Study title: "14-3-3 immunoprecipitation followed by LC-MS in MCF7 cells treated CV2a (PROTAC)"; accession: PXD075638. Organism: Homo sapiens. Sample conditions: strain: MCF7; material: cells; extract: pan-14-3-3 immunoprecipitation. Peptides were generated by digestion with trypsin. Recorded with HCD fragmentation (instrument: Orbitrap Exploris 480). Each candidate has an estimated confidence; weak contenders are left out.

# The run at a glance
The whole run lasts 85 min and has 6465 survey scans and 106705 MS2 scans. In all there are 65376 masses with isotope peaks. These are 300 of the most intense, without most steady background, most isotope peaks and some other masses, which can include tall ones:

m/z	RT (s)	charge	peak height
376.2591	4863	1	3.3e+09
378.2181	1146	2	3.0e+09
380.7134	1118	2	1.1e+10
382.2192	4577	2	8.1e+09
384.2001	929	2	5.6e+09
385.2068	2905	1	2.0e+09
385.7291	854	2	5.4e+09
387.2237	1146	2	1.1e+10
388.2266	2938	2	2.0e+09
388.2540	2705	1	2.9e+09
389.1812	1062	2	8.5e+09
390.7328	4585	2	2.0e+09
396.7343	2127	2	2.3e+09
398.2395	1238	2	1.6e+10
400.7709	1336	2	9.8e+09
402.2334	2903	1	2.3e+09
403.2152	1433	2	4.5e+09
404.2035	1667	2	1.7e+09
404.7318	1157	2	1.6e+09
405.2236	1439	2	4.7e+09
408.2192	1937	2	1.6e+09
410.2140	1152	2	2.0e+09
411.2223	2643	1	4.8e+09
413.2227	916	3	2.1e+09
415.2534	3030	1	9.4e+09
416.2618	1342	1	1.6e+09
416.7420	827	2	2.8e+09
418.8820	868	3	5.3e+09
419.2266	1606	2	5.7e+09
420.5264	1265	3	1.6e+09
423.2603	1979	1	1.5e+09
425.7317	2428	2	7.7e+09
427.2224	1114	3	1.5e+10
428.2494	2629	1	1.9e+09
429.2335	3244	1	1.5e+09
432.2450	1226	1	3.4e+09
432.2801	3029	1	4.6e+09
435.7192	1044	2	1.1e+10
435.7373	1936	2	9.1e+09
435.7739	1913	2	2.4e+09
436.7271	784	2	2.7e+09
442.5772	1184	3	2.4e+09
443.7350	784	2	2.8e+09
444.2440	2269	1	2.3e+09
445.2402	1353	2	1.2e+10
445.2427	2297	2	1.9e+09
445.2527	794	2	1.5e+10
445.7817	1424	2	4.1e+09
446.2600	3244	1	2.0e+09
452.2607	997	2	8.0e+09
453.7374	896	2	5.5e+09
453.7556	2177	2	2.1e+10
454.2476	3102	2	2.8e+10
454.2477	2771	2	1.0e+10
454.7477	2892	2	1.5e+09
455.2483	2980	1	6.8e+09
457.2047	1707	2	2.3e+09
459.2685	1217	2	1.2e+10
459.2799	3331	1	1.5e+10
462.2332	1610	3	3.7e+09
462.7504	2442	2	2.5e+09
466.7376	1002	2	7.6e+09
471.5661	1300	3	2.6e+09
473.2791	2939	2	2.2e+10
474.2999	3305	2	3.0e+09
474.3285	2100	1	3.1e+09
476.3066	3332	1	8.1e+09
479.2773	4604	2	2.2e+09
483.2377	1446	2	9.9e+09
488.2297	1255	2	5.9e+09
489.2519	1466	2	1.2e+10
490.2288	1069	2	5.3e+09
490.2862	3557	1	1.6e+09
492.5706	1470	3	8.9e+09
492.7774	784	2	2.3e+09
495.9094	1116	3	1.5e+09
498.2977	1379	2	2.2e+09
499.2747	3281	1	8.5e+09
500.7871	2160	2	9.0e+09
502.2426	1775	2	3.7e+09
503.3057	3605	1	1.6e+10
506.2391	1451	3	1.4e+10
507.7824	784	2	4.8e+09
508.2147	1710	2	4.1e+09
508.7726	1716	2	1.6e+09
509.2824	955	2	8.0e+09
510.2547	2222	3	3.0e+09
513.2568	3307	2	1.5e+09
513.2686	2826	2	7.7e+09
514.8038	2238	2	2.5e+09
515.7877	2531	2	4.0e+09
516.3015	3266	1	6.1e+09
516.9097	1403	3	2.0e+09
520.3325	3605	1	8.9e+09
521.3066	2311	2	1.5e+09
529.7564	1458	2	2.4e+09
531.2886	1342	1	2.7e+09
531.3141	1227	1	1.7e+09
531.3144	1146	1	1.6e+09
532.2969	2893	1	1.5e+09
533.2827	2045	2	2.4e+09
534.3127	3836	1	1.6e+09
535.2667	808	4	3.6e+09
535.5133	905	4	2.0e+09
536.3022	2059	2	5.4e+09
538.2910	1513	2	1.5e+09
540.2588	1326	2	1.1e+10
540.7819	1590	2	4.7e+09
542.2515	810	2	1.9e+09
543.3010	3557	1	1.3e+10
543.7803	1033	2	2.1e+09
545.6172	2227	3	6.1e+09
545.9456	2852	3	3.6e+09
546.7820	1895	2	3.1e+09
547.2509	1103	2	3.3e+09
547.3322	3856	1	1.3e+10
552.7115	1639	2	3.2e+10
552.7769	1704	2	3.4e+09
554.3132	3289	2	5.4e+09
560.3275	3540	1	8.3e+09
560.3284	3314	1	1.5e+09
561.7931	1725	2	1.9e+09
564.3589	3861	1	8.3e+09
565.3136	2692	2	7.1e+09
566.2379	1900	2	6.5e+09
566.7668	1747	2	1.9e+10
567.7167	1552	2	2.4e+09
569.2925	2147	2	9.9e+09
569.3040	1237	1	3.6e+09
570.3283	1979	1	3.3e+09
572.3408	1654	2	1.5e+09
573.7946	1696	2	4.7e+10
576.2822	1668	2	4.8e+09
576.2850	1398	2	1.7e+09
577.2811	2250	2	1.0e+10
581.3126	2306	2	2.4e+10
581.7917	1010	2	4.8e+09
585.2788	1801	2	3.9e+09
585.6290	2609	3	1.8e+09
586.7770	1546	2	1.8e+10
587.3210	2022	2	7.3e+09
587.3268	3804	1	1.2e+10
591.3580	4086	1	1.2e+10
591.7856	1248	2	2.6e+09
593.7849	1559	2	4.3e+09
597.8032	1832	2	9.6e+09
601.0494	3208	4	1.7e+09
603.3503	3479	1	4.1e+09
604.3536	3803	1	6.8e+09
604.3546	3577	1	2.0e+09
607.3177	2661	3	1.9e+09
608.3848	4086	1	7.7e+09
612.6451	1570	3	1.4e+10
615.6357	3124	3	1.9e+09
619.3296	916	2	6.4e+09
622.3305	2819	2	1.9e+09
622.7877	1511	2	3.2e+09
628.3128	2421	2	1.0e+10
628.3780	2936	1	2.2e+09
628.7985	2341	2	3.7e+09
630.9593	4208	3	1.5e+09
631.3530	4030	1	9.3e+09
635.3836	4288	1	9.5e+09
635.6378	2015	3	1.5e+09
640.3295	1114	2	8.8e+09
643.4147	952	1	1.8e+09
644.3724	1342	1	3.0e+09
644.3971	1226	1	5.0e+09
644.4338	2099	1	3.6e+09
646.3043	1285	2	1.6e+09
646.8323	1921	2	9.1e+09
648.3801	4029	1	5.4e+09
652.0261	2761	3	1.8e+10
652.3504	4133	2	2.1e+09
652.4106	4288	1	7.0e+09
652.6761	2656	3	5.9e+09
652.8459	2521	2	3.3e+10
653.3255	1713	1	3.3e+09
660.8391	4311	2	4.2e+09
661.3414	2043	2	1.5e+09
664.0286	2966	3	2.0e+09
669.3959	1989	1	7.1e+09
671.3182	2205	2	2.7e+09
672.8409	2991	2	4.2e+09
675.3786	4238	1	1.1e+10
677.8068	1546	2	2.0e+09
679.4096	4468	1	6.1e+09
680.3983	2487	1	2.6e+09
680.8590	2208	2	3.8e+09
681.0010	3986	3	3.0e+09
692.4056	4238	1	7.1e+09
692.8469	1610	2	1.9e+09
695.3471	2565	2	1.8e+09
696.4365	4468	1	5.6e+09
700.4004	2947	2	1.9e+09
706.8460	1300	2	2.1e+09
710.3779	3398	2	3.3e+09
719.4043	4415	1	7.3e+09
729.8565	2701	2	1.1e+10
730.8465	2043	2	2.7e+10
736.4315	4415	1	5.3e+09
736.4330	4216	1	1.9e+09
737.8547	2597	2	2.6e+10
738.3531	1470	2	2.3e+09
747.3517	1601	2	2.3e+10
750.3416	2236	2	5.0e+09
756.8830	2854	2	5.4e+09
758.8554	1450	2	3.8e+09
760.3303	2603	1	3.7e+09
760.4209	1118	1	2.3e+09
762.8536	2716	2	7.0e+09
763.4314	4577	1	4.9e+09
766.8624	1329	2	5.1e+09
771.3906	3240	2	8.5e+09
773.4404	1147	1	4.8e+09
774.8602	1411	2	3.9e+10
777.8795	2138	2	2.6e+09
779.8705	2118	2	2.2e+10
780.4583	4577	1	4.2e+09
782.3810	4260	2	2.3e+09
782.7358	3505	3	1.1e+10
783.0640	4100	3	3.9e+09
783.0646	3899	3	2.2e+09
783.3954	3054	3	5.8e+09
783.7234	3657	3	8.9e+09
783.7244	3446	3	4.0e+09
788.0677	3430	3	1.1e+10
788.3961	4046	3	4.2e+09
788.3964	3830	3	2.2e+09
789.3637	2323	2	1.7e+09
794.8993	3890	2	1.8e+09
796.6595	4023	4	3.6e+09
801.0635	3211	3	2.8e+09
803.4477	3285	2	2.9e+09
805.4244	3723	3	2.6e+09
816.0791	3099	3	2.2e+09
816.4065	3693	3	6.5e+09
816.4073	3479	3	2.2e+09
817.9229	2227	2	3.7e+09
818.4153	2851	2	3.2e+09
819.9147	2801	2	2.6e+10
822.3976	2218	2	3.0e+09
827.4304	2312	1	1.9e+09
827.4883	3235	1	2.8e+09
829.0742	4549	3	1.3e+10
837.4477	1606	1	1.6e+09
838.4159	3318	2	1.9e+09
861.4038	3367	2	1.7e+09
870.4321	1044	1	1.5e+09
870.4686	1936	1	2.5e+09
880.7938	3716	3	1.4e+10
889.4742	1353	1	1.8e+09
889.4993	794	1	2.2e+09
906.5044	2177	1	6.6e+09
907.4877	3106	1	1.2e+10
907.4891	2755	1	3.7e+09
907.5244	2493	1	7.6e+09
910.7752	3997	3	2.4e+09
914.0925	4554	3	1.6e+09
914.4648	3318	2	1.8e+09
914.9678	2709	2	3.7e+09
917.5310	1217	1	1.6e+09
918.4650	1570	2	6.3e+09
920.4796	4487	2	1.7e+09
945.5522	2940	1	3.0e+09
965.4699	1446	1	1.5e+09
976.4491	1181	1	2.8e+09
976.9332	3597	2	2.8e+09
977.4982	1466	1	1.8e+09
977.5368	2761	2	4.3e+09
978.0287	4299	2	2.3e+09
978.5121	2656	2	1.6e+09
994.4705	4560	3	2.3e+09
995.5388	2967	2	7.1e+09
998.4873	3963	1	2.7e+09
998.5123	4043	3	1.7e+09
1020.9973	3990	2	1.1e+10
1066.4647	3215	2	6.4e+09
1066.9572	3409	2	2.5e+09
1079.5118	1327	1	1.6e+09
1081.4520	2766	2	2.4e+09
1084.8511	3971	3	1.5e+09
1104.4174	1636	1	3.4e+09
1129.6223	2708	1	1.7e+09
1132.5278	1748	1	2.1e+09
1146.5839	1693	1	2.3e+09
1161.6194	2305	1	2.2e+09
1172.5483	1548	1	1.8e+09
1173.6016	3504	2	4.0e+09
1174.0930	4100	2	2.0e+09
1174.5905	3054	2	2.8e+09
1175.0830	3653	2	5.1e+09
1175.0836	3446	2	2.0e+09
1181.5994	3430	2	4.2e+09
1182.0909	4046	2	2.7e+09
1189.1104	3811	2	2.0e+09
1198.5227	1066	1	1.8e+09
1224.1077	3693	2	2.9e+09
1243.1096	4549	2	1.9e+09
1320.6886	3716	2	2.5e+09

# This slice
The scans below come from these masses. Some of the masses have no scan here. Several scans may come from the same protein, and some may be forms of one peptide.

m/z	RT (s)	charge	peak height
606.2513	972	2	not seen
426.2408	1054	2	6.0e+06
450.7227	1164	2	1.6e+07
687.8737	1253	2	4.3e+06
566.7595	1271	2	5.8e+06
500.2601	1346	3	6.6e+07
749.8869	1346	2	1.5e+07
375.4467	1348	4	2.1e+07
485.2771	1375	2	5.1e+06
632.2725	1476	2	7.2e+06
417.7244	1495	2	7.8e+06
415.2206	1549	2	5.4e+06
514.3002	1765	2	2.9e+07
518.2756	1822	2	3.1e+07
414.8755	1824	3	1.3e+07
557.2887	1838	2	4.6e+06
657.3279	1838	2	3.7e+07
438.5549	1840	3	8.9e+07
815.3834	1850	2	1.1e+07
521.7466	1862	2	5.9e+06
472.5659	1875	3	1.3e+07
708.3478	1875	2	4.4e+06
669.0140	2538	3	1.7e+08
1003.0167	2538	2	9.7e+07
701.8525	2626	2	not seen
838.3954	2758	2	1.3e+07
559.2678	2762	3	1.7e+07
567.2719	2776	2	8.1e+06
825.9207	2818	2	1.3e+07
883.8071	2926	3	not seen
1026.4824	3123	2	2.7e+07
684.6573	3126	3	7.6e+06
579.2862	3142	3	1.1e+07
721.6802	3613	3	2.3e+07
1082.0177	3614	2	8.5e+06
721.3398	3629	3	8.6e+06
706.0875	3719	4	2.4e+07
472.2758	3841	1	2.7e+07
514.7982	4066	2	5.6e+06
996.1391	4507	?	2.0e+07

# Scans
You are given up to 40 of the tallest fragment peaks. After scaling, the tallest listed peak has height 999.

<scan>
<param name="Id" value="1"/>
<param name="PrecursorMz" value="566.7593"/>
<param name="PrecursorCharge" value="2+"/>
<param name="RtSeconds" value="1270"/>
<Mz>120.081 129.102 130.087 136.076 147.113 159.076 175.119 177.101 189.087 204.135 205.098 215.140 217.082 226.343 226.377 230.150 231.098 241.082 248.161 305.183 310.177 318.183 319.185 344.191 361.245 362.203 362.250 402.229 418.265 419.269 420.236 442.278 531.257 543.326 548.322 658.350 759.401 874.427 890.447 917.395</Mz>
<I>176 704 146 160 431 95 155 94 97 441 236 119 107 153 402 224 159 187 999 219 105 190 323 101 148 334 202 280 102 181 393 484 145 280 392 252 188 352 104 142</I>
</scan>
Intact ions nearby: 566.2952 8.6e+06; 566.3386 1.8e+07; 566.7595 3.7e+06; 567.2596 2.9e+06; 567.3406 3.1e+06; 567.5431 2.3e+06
Labelled peaks: y1 +R at 175.119, y4 +PGL at 442.278, y5 +T at 543.326, y6 +D at 658.350, y7 +T at 759.401, y8 +D at 874.427, b2-H2O at 241.082, a2 at 231.098
Candidate: EEDTDTPGLR 99%
Protein: Rho guanine nucleotide exchange factor 17 (ARHGEF17, Q96PE2)

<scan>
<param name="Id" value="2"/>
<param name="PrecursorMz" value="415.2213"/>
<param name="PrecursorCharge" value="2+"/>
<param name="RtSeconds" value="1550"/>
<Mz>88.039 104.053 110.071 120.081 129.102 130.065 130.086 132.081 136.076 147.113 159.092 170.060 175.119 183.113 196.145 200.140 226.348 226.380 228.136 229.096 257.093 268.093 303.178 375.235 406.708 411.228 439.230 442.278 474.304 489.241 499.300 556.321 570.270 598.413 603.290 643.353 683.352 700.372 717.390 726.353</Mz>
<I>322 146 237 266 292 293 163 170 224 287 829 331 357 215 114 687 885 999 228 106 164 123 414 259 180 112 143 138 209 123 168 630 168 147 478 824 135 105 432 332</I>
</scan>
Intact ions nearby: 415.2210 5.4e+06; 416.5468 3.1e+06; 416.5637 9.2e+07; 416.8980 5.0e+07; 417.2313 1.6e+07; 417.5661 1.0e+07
Labelled peaks: y1 +R at 175.119, y4 +PGL at 442.278, y5 +G at 499.300, y6 +G at 556.321, y7 +S at 643.353, precursor-NH3++ at 406.708, imm W at 159.092
Candidate: WSGGPGLR 99%
Protein: Rho guanine nucleotide exchange factor 17 (ARHGEF17, Q96PE2)

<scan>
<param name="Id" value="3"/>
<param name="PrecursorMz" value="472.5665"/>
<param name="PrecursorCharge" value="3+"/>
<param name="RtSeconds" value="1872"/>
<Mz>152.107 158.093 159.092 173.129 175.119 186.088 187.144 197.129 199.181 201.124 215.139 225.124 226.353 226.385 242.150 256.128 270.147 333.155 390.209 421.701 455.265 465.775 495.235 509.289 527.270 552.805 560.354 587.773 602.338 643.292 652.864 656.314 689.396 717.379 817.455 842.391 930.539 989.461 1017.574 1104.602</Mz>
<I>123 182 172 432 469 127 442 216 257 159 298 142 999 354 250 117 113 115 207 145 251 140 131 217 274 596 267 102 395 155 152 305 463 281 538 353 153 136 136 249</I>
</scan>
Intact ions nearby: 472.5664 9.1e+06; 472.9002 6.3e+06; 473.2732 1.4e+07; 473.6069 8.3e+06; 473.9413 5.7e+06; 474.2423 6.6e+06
Labelled peaks: y1 +R at 175.119, y4 +GAS at 390.209, y5 +H at 527.270, y6 +E at 656.314, y7 +W at 842.391, y7++ at 421.701, y8 +F at 989.461, y8++ at 495.235, y10++ +NA at 587.773, b2 +LQ at 242.150, y1-NH3 at 158.093, y11-NH3++ at 643.292, b2-NH3 at 225.124, internal NAF at 333.155, imm W at 159.092
Candidate: LQNAFWEHGASR 99%
Protein: RelA-associated inhibitor (PPP1R13L, Q8WUF5)

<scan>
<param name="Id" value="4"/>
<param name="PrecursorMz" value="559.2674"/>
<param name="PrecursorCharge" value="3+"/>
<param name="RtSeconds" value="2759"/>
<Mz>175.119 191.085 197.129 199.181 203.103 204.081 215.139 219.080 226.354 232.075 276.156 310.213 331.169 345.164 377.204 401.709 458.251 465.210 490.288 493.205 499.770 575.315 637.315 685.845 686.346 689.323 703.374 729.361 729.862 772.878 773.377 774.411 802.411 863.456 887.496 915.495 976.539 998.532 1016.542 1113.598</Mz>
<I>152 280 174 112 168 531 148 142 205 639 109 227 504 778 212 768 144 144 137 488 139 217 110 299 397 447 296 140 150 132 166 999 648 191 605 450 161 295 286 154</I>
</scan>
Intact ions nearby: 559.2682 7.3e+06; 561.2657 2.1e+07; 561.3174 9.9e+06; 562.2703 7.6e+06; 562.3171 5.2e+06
Labelled peaks: y2 +EK at 276.156, y3 +T at 377.204, y4 +L at 490.288, y7 +EMI at 863.456, y8 +I at 976.539, y9 +H at 1113.598, y10++ +C[Carbamidomethyl] at 637.315, y11++ +P at 685.845, y12++ +S at 729.361, y13++ +S at 772.878, b2 +MS at 219.080, a2 at 191.085, y11++ 13C at 686.346, y12++ 13C at 729.862, y13++ 13C at 773.377
Candidate: MSSPC[Carbamidomethyl]HIEMILTEK 99%
Protein: Large ribosomal subunit protein uL22 (RPL17, P18621)

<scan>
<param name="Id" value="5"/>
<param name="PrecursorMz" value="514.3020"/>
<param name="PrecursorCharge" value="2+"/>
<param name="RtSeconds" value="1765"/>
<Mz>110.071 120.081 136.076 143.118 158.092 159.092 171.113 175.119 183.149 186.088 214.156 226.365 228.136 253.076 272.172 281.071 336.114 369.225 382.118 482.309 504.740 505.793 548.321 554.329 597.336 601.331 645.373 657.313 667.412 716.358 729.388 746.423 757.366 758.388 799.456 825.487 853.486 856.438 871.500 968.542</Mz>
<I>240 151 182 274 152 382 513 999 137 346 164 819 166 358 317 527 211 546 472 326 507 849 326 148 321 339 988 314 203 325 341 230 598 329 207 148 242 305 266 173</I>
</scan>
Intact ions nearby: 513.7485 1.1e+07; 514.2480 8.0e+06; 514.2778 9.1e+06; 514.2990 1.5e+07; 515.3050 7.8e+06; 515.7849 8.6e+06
Labelled peaks: y1 +R at 175.119, y6 at 871.500, b4 at 554.329, b5 +L at 667.412, b6 +W at 853.486, y1-NH3 at 158.092, precursor-NH3++ at 505.793, imm H at 110.071, imm F at 120.081, imm W at 159.092
Candidate: RIFHLWR 95%
Protein: Unconventional myosin-Ib (MYO1B, O43795)

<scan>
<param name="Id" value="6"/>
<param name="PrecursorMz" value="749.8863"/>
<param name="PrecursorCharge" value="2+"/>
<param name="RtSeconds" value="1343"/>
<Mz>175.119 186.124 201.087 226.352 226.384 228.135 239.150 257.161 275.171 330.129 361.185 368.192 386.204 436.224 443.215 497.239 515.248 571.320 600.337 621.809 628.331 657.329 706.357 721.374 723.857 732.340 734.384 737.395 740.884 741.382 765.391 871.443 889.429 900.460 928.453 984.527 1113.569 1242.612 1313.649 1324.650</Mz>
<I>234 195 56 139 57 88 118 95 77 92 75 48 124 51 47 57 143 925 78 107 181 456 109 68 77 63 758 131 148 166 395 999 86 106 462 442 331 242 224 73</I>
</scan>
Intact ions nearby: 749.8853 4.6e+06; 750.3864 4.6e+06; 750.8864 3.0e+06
Labelled peaks: y1 +R at 175.119, y3 +GE at 361.185, y5 +PL at 571.320, y6 +Y at 734.384, y7 +H at 871.443, y7++ at 436.224, y8 +L at 984.527, y9 +E at 1113.569, y10 +E at 1242.612, y10++ at 621.809, y11 +A at 1313.649, y11++ at 657.329, y12++ +K at 721.374, b2 +GK at 186.124, b3 +A at 257.161, b4 +E at 386.204, b5 +E at 515.248, b6 +L at 628.331, b7 +H at 765.391, b8 +Y at 928.453, b12 at 1324.650, b3-H2O at 239.150, b4-H2O at 368.192, b5-H2O at 497.239, a6 at 600.337, a7 at 737.395, a8 at 900.460, precursor-H2O++ at 740.884, internal AE at 201.087, internal AEE at 330.129, internal AEEL at 443.215, precursor-H2O++ 13C at 741.382
Candidate: GKAEELHYPLGER 99%
Protein: Reticulocalbin-2 (RCN2, Q14257)

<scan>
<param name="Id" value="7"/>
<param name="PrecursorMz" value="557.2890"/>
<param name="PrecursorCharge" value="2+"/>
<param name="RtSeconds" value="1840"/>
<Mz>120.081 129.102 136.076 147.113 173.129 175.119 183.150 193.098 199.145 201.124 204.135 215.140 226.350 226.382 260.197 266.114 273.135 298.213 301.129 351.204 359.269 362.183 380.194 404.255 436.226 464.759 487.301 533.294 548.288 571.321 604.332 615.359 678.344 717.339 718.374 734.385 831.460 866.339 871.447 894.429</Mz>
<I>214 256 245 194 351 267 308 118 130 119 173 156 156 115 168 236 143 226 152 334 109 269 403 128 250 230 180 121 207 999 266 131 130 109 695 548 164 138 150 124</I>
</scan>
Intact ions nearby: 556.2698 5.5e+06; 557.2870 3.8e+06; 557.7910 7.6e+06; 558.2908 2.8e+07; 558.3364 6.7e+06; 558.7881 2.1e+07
Relative to scan 6, the neutral mass is about 385.19 Da lighter. Recurring here: scan 6's y1, y5, y6, y7 and y7++. Shifted by that mass: scan 6's b7 to 380.194 (b3 here).
Labelled peaks: y1 +R at 175.119, y5 at 571.321, y6 +Y at 734.385, y7 +H at 871.447, y7++ at 436.226, b3 +ELH at 380.194, b3-H2O at 362.183, a2 at 215.140, precursor-H2O++ at 548.288, imm Y at 136.076
Candidate: ELHYPLGER 98%
Protein: Reticulocalbin-2 (RCN2, Q14257)

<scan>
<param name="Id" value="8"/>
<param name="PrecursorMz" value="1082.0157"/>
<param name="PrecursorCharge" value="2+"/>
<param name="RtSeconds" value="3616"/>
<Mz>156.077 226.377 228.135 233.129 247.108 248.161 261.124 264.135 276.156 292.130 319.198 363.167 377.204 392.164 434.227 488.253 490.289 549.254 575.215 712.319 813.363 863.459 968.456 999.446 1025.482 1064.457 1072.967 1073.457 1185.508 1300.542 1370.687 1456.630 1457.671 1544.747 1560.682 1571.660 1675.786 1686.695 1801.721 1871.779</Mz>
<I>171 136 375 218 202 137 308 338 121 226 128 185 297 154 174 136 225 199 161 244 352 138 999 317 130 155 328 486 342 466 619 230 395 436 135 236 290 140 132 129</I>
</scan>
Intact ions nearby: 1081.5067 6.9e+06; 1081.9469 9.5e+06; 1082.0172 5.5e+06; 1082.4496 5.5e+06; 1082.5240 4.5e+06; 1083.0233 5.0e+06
Compared with scan 4, this peptide measures about 487.24 Da heavier. Shared peaks include that scan's y2, y3, y4 and y7.
Labelled peaks: y2 +EK at 276.156, y3 +T at 377.204, y4 +L at 490.289, y7 +EMI at 863.459, y11 at 1370.687, y13 +SS at 1544.747, y14 +M at 1675.786, y16++ +PY at 968.456, y17++ +N at 1025.482, b2 +IN at 228.135, b4 +PY at 488.253, b13 at 1560.682, internal PYM at 392.164
Candidate: INPYMSSPC[Carbamidomethyl]HIEMILTEK 99%
Protein: Large ribosomal subunit protein uL22 (RPL17, P18621)
Probable co-eluting peptide: QYANDNGVDGEWTYDDATK [z=2] - y2 at 248.161, b2 at 292.130, y3 at 319.198, b3 at 363.167, y4 at 434.227, y5 at 549.254, y6 at 712.319, y7 at 813.363, y8 at 999.446, y10 at 1185.508, y11 at 1300.542, y13 at 1456.630

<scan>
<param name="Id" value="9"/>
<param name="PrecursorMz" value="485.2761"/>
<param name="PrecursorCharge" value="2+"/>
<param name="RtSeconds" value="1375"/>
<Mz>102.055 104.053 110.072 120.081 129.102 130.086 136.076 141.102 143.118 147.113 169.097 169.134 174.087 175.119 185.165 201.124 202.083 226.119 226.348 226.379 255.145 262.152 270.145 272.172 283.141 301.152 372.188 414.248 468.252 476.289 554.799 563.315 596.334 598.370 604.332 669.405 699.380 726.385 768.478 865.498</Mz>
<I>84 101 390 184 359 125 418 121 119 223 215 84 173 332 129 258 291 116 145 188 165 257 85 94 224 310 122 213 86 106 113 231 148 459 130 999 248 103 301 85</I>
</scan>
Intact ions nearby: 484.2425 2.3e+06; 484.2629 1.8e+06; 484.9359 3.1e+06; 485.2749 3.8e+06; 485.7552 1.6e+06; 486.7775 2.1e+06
Labelled peaks: y1 +R at 175.119, y2 +P at 272.172, y4 +AA at 414.248, y6 +LA at 598.370, y7 +A at 669.405, y8 +V at 768.478, b2 +NS at 202.083, b3 +V at 301.152, b4 +A at 372.188, y2-NH3 at 255.145, b3-H2O at 283.141, b5-NH3 at 468.252, a2 at 174.087, internal AP-CO at 141.102, internal AP at 169.097
Candidate: NSVALAAAPR 99%
Protein: Isoform 2 of La-related protein 1 (LARP1, Q6PKG0-3)

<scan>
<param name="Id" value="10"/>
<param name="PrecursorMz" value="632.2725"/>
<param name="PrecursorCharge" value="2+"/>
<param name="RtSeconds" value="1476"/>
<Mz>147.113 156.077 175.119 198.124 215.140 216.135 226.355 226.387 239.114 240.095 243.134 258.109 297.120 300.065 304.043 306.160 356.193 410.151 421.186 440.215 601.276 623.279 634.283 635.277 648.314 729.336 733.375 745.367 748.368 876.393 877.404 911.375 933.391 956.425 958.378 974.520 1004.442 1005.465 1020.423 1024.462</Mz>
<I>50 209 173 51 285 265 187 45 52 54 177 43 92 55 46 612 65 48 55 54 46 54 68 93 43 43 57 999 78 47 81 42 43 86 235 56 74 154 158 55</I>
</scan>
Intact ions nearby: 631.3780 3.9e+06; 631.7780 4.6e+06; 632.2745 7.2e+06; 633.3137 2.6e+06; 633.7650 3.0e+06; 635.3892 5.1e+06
Labelled peaks: y1 +R at 175.119, y2 +M at 306.160, y3 +D at 421.186, y5 +QV at 648.314, y6 +P at 745.367, b2 +C[Pyro-carbamidomethyl]C[Carbamidomethyl] at 304.043, b8 at 958.378, internal SK-H2O at 198.124, internal SK at 216.135, internal PQVD at 440.215
Candidate: C[Pyro-carbamidomethyl]C[Carbamidomethyl]SKPQVDMR 90%
Protein: Rho guanine nucleotide exchange factor 17 (ARHGEF17, Q96PE2)

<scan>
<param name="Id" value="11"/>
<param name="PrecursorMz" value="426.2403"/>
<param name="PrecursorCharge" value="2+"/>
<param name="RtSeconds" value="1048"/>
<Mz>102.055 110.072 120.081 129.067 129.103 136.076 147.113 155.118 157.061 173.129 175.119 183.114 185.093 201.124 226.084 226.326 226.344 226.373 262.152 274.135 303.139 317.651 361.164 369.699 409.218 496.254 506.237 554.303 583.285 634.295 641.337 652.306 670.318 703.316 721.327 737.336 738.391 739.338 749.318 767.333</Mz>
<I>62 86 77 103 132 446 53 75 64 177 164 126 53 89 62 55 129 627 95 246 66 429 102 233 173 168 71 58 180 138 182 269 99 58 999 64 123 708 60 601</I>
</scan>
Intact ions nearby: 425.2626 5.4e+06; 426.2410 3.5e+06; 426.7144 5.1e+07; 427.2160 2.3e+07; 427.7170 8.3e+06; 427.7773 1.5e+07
Labelled peaks: y1 +R at 175.119, y4 +LEH at 554.303, y5 +S at 641.337, y6 +P at 738.391, y6++ at 369.699, imm E at 102.055, imm H at 110.072
Candidate: LPSLEHR 80% or LPEISHR 10%
The fragments do not clearly separate these candidates.
Protein: Rho guanine nucleotide exchange factor 17 (ARHGEF17, Q96PE2), if the peptide is right

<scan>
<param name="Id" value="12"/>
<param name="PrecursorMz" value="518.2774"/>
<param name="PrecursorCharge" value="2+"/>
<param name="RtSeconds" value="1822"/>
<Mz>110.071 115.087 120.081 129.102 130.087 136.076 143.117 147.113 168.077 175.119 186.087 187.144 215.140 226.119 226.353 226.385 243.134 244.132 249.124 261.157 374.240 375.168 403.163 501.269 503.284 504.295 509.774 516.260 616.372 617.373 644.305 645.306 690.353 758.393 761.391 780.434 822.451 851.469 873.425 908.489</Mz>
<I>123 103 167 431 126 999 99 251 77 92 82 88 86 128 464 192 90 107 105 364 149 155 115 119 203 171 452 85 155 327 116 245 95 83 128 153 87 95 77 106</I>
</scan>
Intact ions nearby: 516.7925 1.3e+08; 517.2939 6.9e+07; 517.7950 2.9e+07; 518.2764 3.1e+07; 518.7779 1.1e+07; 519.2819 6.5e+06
Labelled peaks: y1 +K at 147.113, y2 +N at 261.157, y3 +I at 374.240, y4 +E at 503.284, y5 +L at 616.372, b2 +QG at 186.087, y1-H2O at 129.102, y1-NH3 at 130.087, y2-NH3 at 244.132, b2-H2O at 168.077, b4-NH3 at 403.163, b6-H2O at 644.305, internal LE-CO at 215.140, internal LE at 243.134, imm Y at 136.076
Candidate: QGAYLEINK 99%
Protein: Unconventional myosin-Ib (MYO1B, O43795)

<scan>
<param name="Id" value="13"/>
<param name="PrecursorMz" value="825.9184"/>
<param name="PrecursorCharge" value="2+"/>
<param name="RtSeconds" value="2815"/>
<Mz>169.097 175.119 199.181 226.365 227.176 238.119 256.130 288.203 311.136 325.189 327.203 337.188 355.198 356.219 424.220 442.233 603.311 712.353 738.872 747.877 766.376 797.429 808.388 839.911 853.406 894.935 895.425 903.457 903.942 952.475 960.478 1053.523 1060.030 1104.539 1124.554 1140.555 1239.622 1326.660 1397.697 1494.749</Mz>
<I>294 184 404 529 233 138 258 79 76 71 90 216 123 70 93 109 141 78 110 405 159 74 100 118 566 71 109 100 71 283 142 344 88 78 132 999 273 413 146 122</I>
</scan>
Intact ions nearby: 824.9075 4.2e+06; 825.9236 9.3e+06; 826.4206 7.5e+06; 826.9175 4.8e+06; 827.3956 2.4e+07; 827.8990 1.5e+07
Labelled peaks: y1 +R at 175.119, y5 at 603.311, y6 +Y at 766.376, y7 +S at 853.406, y8 +V at 952.475, y9 +T at 1053.523, y10 +S at 1140.555, y11 +V at 1239.622, y12 +S at 1326.660, y13 +A at 1397.697, y14 +P at 1494.749, y14++ at 747.877, b4 at 325.189, y14-H2O++ at 738.872, internal PA at 169.097, internal PAS-H2O at 238.119, internal PAS at 256.130, internal VPAS at 355.198, internal PASVS at 442.233
Candidate: GVPASVSTVSYGELER 99%
Protein: Isoform 2 of Myosin-14 (MYH14, Q7Z406-2)

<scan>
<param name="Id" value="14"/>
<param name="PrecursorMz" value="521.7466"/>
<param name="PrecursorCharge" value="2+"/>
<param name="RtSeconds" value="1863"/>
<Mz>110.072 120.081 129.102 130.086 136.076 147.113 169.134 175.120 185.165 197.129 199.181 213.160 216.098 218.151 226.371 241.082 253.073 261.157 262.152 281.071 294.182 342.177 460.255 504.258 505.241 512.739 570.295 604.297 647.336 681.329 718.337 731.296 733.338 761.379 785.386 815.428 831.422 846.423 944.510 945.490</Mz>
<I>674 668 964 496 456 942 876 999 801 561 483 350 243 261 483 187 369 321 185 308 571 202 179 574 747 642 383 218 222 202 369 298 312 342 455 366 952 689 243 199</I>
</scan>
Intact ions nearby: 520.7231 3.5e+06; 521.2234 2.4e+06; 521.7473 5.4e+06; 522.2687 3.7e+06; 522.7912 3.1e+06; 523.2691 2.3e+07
Labelled peaks: y1 +K at 147.113, y2 +F at 294.182, y4 +FE at 570.295, y6 +SQ at 785.386, y1-H2O at 129.102, y1-NH3 at 130.086, y5-NH3 at 681.329, b2-NH3 at 241.082, b6-H2O at 731.296, precursor-H2O++ at 512.739, imm F at 120.081
Candidate: QESQFEFK 99%
Protein: Membrane-associated guanylate kinase, WW and PDZ domain-containing protein 1 (MAGI1, Q96QZ7)

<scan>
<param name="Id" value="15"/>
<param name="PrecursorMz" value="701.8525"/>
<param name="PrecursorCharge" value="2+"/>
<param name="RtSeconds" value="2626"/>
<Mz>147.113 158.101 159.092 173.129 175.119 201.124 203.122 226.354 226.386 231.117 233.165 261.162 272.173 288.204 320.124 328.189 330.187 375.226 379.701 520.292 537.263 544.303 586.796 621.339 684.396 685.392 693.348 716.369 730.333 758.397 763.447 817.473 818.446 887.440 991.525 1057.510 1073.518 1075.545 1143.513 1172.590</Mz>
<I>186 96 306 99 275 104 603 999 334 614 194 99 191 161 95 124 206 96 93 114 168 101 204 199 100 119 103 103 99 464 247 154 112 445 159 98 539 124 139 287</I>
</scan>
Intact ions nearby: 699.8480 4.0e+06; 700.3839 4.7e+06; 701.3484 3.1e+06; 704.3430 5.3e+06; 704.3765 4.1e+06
Labelled peaks: y1 +R at 175.119, y2 +P at 272.173, y4 +FT at 520.292, y5 +T at 621.339, y6 +H at 758.397, y6++ at 379.701, y7 +E at 887.440, y8 +W at 1073.518, y8++ at 537.263, y9 +V at 1172.590, y9++ at 586.796, b2 +MV at 231.117, b3 +V at 330.187, a2 at 203.122, imm W at 159.092
Candidate: MVVWEHTFTPR 99%
Protein: Nck-associated protein 1 (NCKAP1, Q9Y2A7)

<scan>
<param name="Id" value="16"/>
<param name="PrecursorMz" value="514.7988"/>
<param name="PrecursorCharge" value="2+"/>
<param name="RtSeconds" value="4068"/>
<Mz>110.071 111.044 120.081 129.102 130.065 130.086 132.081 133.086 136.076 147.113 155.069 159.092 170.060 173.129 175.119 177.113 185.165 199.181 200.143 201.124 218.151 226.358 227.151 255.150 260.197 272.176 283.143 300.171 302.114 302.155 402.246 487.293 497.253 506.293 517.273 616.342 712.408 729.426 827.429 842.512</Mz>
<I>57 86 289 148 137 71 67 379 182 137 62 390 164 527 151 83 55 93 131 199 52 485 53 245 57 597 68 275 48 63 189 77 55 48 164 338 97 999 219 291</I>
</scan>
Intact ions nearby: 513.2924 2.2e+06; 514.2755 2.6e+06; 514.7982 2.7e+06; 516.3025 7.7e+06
Labelled peaks: y1 +R at 175.119, y3 +LN at 402.246, y4 +D at 517.273, y5 +V at 616.342, y6 +L at 729.426, y7 +L at 842.512, b2 +WL at 300.171, a2 at 272.176, imm W at 159.092
Candidate: WLLVDLNR 99%
Protein: Coilin (COIL, P38432)

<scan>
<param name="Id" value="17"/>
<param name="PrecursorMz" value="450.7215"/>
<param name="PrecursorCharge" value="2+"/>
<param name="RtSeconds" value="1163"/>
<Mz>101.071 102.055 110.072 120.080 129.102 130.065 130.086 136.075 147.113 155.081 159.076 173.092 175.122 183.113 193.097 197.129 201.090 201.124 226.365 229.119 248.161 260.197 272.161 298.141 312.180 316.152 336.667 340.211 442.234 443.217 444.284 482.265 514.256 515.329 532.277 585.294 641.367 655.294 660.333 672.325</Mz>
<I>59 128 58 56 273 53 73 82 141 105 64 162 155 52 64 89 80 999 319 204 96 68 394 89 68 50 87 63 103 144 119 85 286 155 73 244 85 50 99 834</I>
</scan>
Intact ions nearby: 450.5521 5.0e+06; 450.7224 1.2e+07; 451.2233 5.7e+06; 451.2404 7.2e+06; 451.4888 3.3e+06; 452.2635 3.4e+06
Labelled peaks: y1 +R at 175.122, y2 +H at 312.180, y3 +M at 443.217, y4 +A at 514.256, y5 +A at 585.294, y6 +S at 672.325, y6++ at 336.667, b2 +DL at 229.119, b3 +S at 316.152, y6-NH3 at 655.294, b3-H2O at 298.141, a2 at 201.124, internal SA at 159.076, internal LSA at 272.161, imm H at 110.072
Candidate: DLSAAMHR 99%
Protein: Rho guanine nucleotide exchange factor 17 (ARHGEF17, Q96PE2)

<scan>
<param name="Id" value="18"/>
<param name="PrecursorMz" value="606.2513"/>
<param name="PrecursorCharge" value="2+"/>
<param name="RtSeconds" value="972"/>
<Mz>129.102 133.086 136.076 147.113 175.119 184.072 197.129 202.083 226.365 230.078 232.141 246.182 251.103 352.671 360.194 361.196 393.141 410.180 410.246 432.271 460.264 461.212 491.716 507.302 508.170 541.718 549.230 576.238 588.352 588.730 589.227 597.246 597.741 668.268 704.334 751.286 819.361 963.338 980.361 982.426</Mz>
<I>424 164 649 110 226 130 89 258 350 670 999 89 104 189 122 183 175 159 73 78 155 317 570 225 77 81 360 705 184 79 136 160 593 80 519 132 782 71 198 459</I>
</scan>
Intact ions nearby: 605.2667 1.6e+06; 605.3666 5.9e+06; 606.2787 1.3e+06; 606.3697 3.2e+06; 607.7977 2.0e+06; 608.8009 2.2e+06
Labelled peaks: y1 +R at 175.119, y2 +G at 232.141, y4 +ND at 461.212, y5 +D at 576.238, y6 +K at 704.334, y6++ at 352.671, y7 +D at 819.361, y7++ at 410.180, y8 +Y at 982.426, y8++ at 491.716, y9++ +D at 549.230, b2 +ND at 230.078, b3 +Y at 393.141, b4 +D at 508.170, b6 +KD at 751.286, b8 +ND at 980.361, b8-NH3 at 963.338, a2 at 202.083, precursor-H2O++ at 597.246, precursor-NH3++ at 597.741, imm Y at 136.076
Candidate: NDYDKDNDGR 99%
Protein: Reticulocalbin-2 (RCN2, Q14257)

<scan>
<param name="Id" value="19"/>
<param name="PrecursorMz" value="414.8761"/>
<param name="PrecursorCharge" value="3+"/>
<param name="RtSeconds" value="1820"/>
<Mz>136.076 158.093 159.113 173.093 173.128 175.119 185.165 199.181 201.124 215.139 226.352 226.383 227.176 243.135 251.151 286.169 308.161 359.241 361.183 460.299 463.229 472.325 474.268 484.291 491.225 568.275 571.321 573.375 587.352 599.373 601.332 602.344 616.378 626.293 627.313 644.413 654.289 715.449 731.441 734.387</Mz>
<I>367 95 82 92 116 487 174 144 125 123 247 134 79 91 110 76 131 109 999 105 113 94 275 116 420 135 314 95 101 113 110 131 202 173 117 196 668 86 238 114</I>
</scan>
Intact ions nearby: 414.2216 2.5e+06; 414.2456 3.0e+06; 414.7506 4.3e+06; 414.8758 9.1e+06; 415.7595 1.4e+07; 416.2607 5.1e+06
Relative to scan 7, this peptide measures about 129.04 Da heavier. Shared peaks include scan 7's y1, y5 and y6.
Labelled peaks: y1 +R at 175.119, y3 +GE at 361.183, y4 +L at 474.268, y5 +P at 571.321, y6 +Y at 734.387, y1-NH3 at 158.093, b4-H2O at 491.225, b5-H2O at 654.289, internal EL-CO at 215.139, internal EL at 243.135, internal LH at 251.151, imm Y at 136.076
Candidate: EELHYPLGER 99%
Protein: Reticulocalbin-2 (RCN2, Q14257)

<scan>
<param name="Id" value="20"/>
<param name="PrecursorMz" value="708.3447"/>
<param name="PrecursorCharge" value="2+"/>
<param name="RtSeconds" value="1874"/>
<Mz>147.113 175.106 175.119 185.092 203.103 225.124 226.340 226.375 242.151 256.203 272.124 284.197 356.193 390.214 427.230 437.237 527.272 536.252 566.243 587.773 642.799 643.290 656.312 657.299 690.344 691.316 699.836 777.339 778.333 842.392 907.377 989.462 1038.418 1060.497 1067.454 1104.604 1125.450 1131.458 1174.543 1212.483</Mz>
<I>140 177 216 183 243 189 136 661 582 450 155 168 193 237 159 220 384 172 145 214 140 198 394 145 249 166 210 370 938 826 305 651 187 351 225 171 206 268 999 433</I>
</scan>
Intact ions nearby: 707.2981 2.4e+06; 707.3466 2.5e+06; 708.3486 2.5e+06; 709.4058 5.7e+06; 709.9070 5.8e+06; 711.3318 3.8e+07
The same neutral mass as scan 3, in a different charge state and at about the same time. Recurring here: that scan's b2, y1, y4, y5, y6, y7, y8 and y10++.
Labelled peaks: y1 +R at 175.119, y4 +GAS at 390.214, y5 +H at 527.272, y6 +E at 656.312, y7 +W at 842.392, y8 +F at 989.462, y9 +A at 1060.497, y10 +N at 1174.543, y10++ at 587.773, b2 +LQ at 242.151, b3 +N at 356.193, b4 +A at 427.230, y11-H2O++ at 642.799, y11-NH3++ at 643.290, b2-NH3 at 225.124, precursor-NH3++ at 699.836
Candidate: LQNAFWEHGASR 99%
Protein: RelA-associated inhibitor (PPP1R13L, Q8WUF5)

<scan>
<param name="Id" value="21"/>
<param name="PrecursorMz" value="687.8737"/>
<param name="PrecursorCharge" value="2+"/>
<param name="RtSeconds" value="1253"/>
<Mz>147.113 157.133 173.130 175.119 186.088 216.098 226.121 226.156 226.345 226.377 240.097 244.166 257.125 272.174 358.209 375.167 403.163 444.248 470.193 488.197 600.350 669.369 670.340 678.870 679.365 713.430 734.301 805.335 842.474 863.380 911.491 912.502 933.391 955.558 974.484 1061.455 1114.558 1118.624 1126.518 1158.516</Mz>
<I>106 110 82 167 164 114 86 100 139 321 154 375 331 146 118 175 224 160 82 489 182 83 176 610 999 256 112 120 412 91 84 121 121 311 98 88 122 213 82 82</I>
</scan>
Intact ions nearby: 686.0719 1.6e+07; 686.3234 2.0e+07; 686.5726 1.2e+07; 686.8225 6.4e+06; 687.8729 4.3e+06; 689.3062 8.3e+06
Relative to scan 12, the neutral mass is about 339.19 Da heavier. The peaks in common include scan 12's b2 and y1. Moved by the same mass: that scan's y2 to 600.350 (y5 here), y3 to 713.430 (y6 here), y4 to 842.474 (y7 here), y5 to 955.558 (y8 here).
Labelled peaks: y1 +K at 147.113, y2 +P at 244.166, y3 +N at 358.209, y5 +NK at 600.350, y6 +I at 713.430, y7 +E at 842.474, y8 +L at 955.558, y9 +Y at 1118.624, b2 +QG at 186.088, b3 +A at 257.125, y2-H2O at 226.156, b3-NH3 at 240.097, b4-NH3 at 403.163, b10-NH3 at 1114.558, precursor-H2O++ at 678.870, precursor-NH3++ at 679.365
Candidate: QGAYLEINKNPK 99%
Protein: Unconventional myosin-Ib (MYO1B, O43795)

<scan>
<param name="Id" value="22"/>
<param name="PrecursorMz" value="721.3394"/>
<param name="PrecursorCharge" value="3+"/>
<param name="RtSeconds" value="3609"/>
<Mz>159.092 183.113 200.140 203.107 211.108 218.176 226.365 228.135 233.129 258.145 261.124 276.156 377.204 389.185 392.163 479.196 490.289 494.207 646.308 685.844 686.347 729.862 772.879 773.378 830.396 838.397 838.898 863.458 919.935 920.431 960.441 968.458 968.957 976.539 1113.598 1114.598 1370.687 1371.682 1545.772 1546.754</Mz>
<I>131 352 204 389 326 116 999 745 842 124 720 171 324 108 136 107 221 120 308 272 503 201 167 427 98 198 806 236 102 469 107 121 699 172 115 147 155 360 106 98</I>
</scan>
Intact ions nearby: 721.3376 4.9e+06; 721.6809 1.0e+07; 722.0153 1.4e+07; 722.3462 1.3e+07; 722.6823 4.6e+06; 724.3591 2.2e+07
Labelled peaks: y2 +EK at 276.156, y3 +T at 377.204, y4 +L at 490.289, y7 +EMI at 863.458, y8 +I at 976.539, y9 +H at 1113.598, y11 +PC[Carbamidomethyl] at 1370.687, y11++ at 685.844, y13++ +SS at 772.879, y14++ +M at 838.397, y15++ +Y at 919.935, b2 +IN[Ammonia-loss] at 211.108, y2-H2O at 258.145, a2 at 183.113, y9 13C at 1114.598
Candidate: IN[Ammonia-loss]P[Oxidation]YMSSPC[Carbamidomethyl]HIEMILTEK 45% or IN[Ammonia-loss]PYM[Oxidation]SSPC[Carbamidomethyl]HIEMILTEK 20% or none of these 35%
Localization is not certain.
Protein: Large ribosomal subunit protein uL22 (RPL17, P18621), if the peptide is right

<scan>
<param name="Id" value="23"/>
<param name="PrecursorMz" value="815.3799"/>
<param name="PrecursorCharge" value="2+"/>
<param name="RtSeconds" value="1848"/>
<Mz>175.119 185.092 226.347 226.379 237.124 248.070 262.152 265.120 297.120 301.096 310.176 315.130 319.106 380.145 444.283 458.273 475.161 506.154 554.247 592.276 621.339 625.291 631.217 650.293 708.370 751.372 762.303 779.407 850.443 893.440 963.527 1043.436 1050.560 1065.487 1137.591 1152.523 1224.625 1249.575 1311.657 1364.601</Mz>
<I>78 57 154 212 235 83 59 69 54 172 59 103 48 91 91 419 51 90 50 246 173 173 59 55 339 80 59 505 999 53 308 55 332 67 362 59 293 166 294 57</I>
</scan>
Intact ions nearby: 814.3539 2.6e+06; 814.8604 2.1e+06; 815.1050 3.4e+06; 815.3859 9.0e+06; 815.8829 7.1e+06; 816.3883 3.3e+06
Labelled peaks: y1 +R at 175.119, y2 +S at 262.152, y4 +PV at 458.273, y5 +Y at 621.339, y6 +S at 708.370, y7 +A at 779.407, y8 +A at 850.443, y9 +I at 963.527, y10 +S at 1050.560, y11 +S at 1137.591, y12 +S at 1224.625, y13 +S at 1311.657, b3 +ASC[Carbamidomethyl] at 319.106, b3-H2O at 301.096, b5-H2O at 475.161, b8-H2O at 762.303, internal SC[Carbamidomethyl] at 248.070
Candidate: ASC[Carbamidomethyl]SSSSIAASYPVSR 99%
Protein: Rho guanine nucleotide exchange factor 17 (ARHGEF17, Q96PE2)

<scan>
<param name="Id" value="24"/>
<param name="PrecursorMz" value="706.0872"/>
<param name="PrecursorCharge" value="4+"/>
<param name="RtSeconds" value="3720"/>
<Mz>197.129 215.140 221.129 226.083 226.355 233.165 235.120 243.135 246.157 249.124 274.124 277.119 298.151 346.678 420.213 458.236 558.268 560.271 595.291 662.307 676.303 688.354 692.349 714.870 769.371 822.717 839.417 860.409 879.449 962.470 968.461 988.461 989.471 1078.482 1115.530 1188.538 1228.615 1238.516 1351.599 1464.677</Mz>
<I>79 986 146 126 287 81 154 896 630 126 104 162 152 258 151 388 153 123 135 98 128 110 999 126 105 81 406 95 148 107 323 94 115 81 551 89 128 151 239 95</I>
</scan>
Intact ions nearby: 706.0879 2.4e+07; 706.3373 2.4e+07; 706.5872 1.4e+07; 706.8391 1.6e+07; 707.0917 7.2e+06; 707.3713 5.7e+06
Labelled peaks: y2 +AR at 246.157, y4 +PD at 458.236, y5 +H at 595.291, y5++ at 298.151, y6 +P at 692.349, y6++ at 346.678, y7 +F at 839.417, y7++ at 420.213, y8 +E at 968.461, y9 +F at 1115.530, y9++ at 558.268, y20+++ at 769.371, y21+++ +C[Carbamidomethyl] at 822.717, y22+++ +L at 860.409, b2 +LE at 243.135, a2 at 215.140, internal PH at 235.120, internal FE-CO at 249.124, internal LC[Carbamidomethyl] at 274.124, internal FE at 277.119
Candidate: LELC[Carbamidomethyl]ATRPEGTDSYIFEFPHPDAR 99%
Protein: Rho guanine nucleotide exchange factor 17 (ARHGEF17, Q96PE2)

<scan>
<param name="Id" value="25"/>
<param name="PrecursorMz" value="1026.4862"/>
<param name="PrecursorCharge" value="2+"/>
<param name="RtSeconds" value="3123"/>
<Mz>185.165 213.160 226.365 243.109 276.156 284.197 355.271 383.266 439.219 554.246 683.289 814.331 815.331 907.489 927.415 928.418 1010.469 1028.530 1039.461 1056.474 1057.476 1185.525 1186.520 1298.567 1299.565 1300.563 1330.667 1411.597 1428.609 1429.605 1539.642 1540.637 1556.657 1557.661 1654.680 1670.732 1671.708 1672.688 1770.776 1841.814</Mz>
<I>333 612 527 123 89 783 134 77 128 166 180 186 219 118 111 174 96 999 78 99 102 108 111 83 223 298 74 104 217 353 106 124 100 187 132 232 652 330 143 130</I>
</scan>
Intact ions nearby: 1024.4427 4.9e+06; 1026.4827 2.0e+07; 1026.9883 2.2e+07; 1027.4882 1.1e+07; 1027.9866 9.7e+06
Labelled peaks: y2 +EK at 276.156, y3 +Y at 439.219, y4 +D at 554.246, y5 +E at 683.289, y6 +M at 814.331, y7 +L at 927.415, y10 +NEQ at 1298.567, b2 +VL at 213.160, b3 +A at 284.197, b4 +V at 383.266, a2 at 185.165, a4 at 355.271
Candidate: VLAVNQENEQLMEDYEK 99%
Protein: Alpha-actinin-1 (ACTN1, P12814)

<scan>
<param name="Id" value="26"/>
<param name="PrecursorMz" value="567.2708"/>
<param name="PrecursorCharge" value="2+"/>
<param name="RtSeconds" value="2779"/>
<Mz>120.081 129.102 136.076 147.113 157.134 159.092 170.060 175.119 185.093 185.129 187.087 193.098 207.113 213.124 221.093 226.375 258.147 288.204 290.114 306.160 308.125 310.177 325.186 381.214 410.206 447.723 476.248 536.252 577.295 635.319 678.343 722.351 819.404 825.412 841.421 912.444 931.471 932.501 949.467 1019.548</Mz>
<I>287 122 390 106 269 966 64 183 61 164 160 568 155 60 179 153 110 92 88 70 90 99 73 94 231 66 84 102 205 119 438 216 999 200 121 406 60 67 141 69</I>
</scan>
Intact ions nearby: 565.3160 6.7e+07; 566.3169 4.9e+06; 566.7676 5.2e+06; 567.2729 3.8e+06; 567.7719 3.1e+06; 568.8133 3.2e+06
Labelled peaks: y1 +R at 175.119, y2 +M at 306.160, y4 +TE at 536.252, y5 +V at 635.319, y6 +S at 722.351, y7 +P at 819.404, y7++ at 410.206, imm W at 159.092
Candidate: GAWPSVTEMR 90%
Protein: Rho guanine nucleotide exchange factor 17 (ARHGEF17, Q96PE2)
Probable co-eluting peptide: GYSFTTTAER [z=2] - b2 at 221.093, b3 at 308.125, y4 at 476.248, y5 at 577.295, y6 at 678.343, y7 at 825.412, y8 at 912.444

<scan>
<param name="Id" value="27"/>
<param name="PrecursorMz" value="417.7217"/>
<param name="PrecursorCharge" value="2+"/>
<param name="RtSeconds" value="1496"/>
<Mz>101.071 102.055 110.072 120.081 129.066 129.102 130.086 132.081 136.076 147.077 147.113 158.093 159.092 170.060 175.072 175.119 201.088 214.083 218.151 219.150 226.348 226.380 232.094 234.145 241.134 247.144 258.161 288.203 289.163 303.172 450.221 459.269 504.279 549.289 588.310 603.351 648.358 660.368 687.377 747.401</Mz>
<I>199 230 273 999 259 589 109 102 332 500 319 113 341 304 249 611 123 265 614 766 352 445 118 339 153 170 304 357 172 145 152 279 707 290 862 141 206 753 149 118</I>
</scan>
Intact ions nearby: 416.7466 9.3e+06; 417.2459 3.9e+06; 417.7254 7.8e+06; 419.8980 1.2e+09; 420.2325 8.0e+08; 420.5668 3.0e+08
Labelled peaks: y1 +R at 175.119, y2 +I at 288.203, y4 +SE at 504.279, y5 +V at 603.351, y6 +G at 660.368, y7 +S at 747.401, b2 +SS at 175.072, b3 +G at 232.094, y1-NH3 at 158.093, b3-H2O at 214.083, a2 at 147.077, imm E at 102.055
Candidate: SSGVSEIR 99%
Protein: Heat shock protein beta-1 (HSPB1, P04792)

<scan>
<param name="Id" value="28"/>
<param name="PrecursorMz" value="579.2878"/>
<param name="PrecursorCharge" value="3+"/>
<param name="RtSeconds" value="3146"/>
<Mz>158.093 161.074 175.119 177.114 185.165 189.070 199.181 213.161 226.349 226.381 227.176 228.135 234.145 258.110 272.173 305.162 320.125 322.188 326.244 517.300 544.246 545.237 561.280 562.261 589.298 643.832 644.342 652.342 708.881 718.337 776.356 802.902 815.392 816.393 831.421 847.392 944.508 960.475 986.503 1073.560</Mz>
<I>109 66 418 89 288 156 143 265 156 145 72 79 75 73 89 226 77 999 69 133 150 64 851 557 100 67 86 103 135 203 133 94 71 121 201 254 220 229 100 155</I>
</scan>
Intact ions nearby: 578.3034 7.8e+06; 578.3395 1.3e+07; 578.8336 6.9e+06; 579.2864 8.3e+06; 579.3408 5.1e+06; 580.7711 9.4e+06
Labelled peaks: y1 +R at 175.119, y7 at 847.392, y9 +LL at 1073.560, y14++ at 802.902, b2 +MG at 189.070, y1-NH3 at 158.093, a2 at 161.074
Candidate: MGMETLLLANEDKDR 90%
Protein: Liprin-beta-2 (PPFIBP2, Q8ND30)

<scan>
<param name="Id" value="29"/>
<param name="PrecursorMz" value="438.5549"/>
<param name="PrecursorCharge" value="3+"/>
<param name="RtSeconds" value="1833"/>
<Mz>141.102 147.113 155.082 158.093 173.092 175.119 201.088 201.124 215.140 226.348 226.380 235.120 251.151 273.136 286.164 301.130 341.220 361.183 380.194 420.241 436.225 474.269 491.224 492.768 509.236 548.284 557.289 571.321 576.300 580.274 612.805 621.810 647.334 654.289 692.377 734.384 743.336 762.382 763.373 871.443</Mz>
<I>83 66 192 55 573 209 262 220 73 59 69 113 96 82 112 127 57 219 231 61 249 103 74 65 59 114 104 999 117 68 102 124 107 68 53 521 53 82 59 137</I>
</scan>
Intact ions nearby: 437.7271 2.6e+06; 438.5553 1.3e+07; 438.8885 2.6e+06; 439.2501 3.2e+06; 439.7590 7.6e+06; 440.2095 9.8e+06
Against scan 19, the neutral mass is about 71.04 Da heavier. Shared peaks include that scan's y1, y3, y4, y5 and y6.
Labelled peaks: y1 +R at 175.119, y3 +GE at 361.183, y4 +L at 474.269, y5 +P at 571.321, y5++ at 286.164, y6 +Y at 734.384, y7 +H at 871.443, y7++ at 436.225, y8++ +L at 492.768, y9++ +E at 557.289, y10++ +E at 621.810, b2 +AE at 201.088, b5 +ELH at 580.274, b6 +Y at 743.336, y1-NH3 at 158.093, y9-H2O++ at 548.284, y10-H2O++ at 612.805, a2 at 173.092, internal LH at 251.151, internal HY-CO at 273.136, internal HY at 301.130, internal ELH at 380.194, internal EELH at 509.236
Candidate: AEELHYPLGER 99%
Protein: Reticulocalbin-2 (RCN2, Q14257)

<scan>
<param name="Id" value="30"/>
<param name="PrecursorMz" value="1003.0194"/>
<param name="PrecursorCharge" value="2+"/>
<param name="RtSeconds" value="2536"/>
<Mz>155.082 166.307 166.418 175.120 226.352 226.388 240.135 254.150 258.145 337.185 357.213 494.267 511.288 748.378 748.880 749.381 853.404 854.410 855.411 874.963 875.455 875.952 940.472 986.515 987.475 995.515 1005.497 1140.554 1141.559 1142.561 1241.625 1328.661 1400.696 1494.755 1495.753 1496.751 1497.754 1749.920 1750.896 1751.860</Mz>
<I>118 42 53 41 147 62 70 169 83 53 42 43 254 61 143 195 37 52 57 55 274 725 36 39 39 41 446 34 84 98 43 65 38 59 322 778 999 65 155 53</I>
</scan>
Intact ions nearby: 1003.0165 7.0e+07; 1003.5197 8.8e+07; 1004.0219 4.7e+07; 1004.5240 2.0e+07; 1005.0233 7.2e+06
Against scan 13, this peptide measures about 354.20 Da heavier. Recurring here: scan 13's y1, y7, y10 and y14.
Labelled peaks: y1 +R at 175.120, y7 at 853.404, y10 +STV at 1140.554, y14 at 1494.755, b2 +KE at 258.145, b5 +PGV at 511.288, b2-H2O at 240.135, b3-H2O at 337.185, b5-NH3 at 494.267, b8-NH3 at 749.381
Candidate: KEPGVPASVSTVSYGELER 90%
Protein: Isoform 2 of Myosin-14 (MYH14, Q7Z406-2)

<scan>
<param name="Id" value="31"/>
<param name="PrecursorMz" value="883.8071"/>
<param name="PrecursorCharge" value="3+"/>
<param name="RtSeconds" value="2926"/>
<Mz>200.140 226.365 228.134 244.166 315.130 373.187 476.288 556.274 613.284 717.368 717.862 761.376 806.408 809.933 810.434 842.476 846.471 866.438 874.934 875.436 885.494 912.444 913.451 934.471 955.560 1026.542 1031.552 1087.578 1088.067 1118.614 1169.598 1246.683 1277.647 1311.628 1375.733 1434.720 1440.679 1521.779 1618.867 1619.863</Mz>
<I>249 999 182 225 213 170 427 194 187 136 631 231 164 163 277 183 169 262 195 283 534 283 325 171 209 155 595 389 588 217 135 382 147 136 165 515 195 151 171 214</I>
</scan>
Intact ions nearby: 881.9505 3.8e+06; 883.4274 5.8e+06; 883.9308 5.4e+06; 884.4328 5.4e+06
Compared with scan 21, this peptide measures about 1274.67 Da heavier. Shared peaks include scan 21's y2, y7, y8 and y9.
Labelled peaks: y2 +PK at 244.166, y7 at 842.476, y8 +L at 955.560, y9 +Y at 1118.614, y11 +GA at 1246.683, y14 +PFQ at 1618.867, y14++ at 809.933, y20++ at 1087.578, b2 +KA at 200.140, b4 +LY at 476.288, b8 at 846.471, b10 +GQ at 1031.552, b9-H2O at 885.494, internal QPF at 373.187, internal PSSVGQ at 556.274, y14++ 13C at 810.434, y14 13C at 1619.863
Candidate: KALYPSSVGQPFQGAYLEINKNPK 90%
Protein: Unconventional myosin-Ib (MYO1B, O43795)

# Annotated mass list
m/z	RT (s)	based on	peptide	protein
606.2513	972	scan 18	NDYDKDNDGR	RCN2
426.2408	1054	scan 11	LPSLEHR (uncertain)	ARHGEF17, if the peptide is right
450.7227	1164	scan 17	DLSAAMHR	ARHGEF17
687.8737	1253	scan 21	QGAYLEINKNPK	MYO1B
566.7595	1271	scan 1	EEDTDTPGLR	ARHGEF17
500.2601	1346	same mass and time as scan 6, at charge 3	GKAEELHYPLGER	RCN2
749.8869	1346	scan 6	GKAEELHYPLGER	RCN2
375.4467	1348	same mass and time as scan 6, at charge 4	GKAEELHYPLGER	RCN2
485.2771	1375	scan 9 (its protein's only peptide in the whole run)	NSVALAAAPR	LARP1 (rests on one peptide)
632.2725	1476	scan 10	C[Pyro-carbamidomethyl]C[Carbamidomethyl]SKPQVDMR	ARHGEF17
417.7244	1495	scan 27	SSGVSEIR	HSPB1
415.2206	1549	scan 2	WSGGPGLR	ARHGEF17
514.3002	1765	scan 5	RIFHLWR	MYO1B
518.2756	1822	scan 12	QGAYLEINK	MYO1B
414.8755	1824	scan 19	EELHYPLGER	RCN2
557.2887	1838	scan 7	ELHYPLGER	RCN2
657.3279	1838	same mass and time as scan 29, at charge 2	AEELHYPLGER	RCN2
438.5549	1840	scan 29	AEELHYPLGER	RCN2
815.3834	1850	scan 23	ASC[Carbamidomethyl]SSSSIAASYPVSR	ARHGEF17
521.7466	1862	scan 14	QESQFEFK	MAGI1
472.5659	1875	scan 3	LQNAFWEHGASR	PPP1R13L
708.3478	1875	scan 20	LQNAFWEHGASR	PPP1R13L
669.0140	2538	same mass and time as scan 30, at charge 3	KEPGVPASVSTVSYGELER	MYH14
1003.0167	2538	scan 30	KEPGVPASVSTVSYGELER	MYH14
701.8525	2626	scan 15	MVVWEHTFTPR	NCKAP1
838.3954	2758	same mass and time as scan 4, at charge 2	MSSPC[Carbamidomethyl]HIEMILTEK	RPL17
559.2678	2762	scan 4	MSSPC[Carbamidomethyl]HIEMILTEK	RPL17
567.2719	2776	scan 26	GAWPSVTEMR	ARHGEF17
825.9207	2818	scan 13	GVPASVSTVSYGELER	MYH14
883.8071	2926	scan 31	KALYPSSVGQPFQGAYLEINKNPK	MYO1B
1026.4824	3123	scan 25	VLAVNQENEQLMEDYEK	ACTN1
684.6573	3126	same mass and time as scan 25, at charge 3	VLAVNQENEQLMEDYEK	ACTN1
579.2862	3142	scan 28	MGMETLLLANEDKDR	PPFIBP2
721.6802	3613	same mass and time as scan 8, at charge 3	INPYMSSPC[Carbamidomethyl]HIEMILTEK	RPL17
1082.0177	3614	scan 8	INPYMSSPC[Carbamidomethyl]HIEMILTEK	RPL17
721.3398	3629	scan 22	IN[Ammonia-loss]P[Oxidation]YMSSPC[Carbamidomethyl]HIEMILTEK (only a guess)	RPL17, if the peptide is right
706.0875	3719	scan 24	LELC[Carbamidomethyl]ATRPEGTDSYIFEFPHPDAR	ARHGEF17
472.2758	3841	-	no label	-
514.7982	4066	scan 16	WLLVDLNR	COIL
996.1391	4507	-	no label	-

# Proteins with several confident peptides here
- Scans 1, 2, 10, 17, 23, 24 and 26: 7 peptides of Rho guanine nucleotide exchange factor 17 (ARHGEF17, Q96PE2). These scans cover residues 22-39, 121-130, 229-244, 1058-1067, 1410-1417 and 1436-1459 of its 2063 residues. Scan 11 may belong here too.
- Scans 4 and 8: 2 peptides of Large ribosomal subunit protein uL22 (RPL17, P18621). These scans cover residues 136-153 of its 184 residues. Scan 22 may belong here too.
- Scans 5, 12, 21 and 31: 4 peptides of Unconventional myosin-Ib (MYO1B, O43795). These scans cover residues 916-922 and 952-975 of its 1136 residues.
- Scans 6, 7, 18, 19 and 29: 5 peptides of Reticulocalbin-2 (RCN2, Q14257). These scans cover residues 23-35 and 237-246 of its 317 residues.
- Scans 13 and 30: 2 peptides of Isoform 2 of Myosin-14 (MYH14, Q7Z406-2). These scans cover residues 226-244 of its 2036 residues.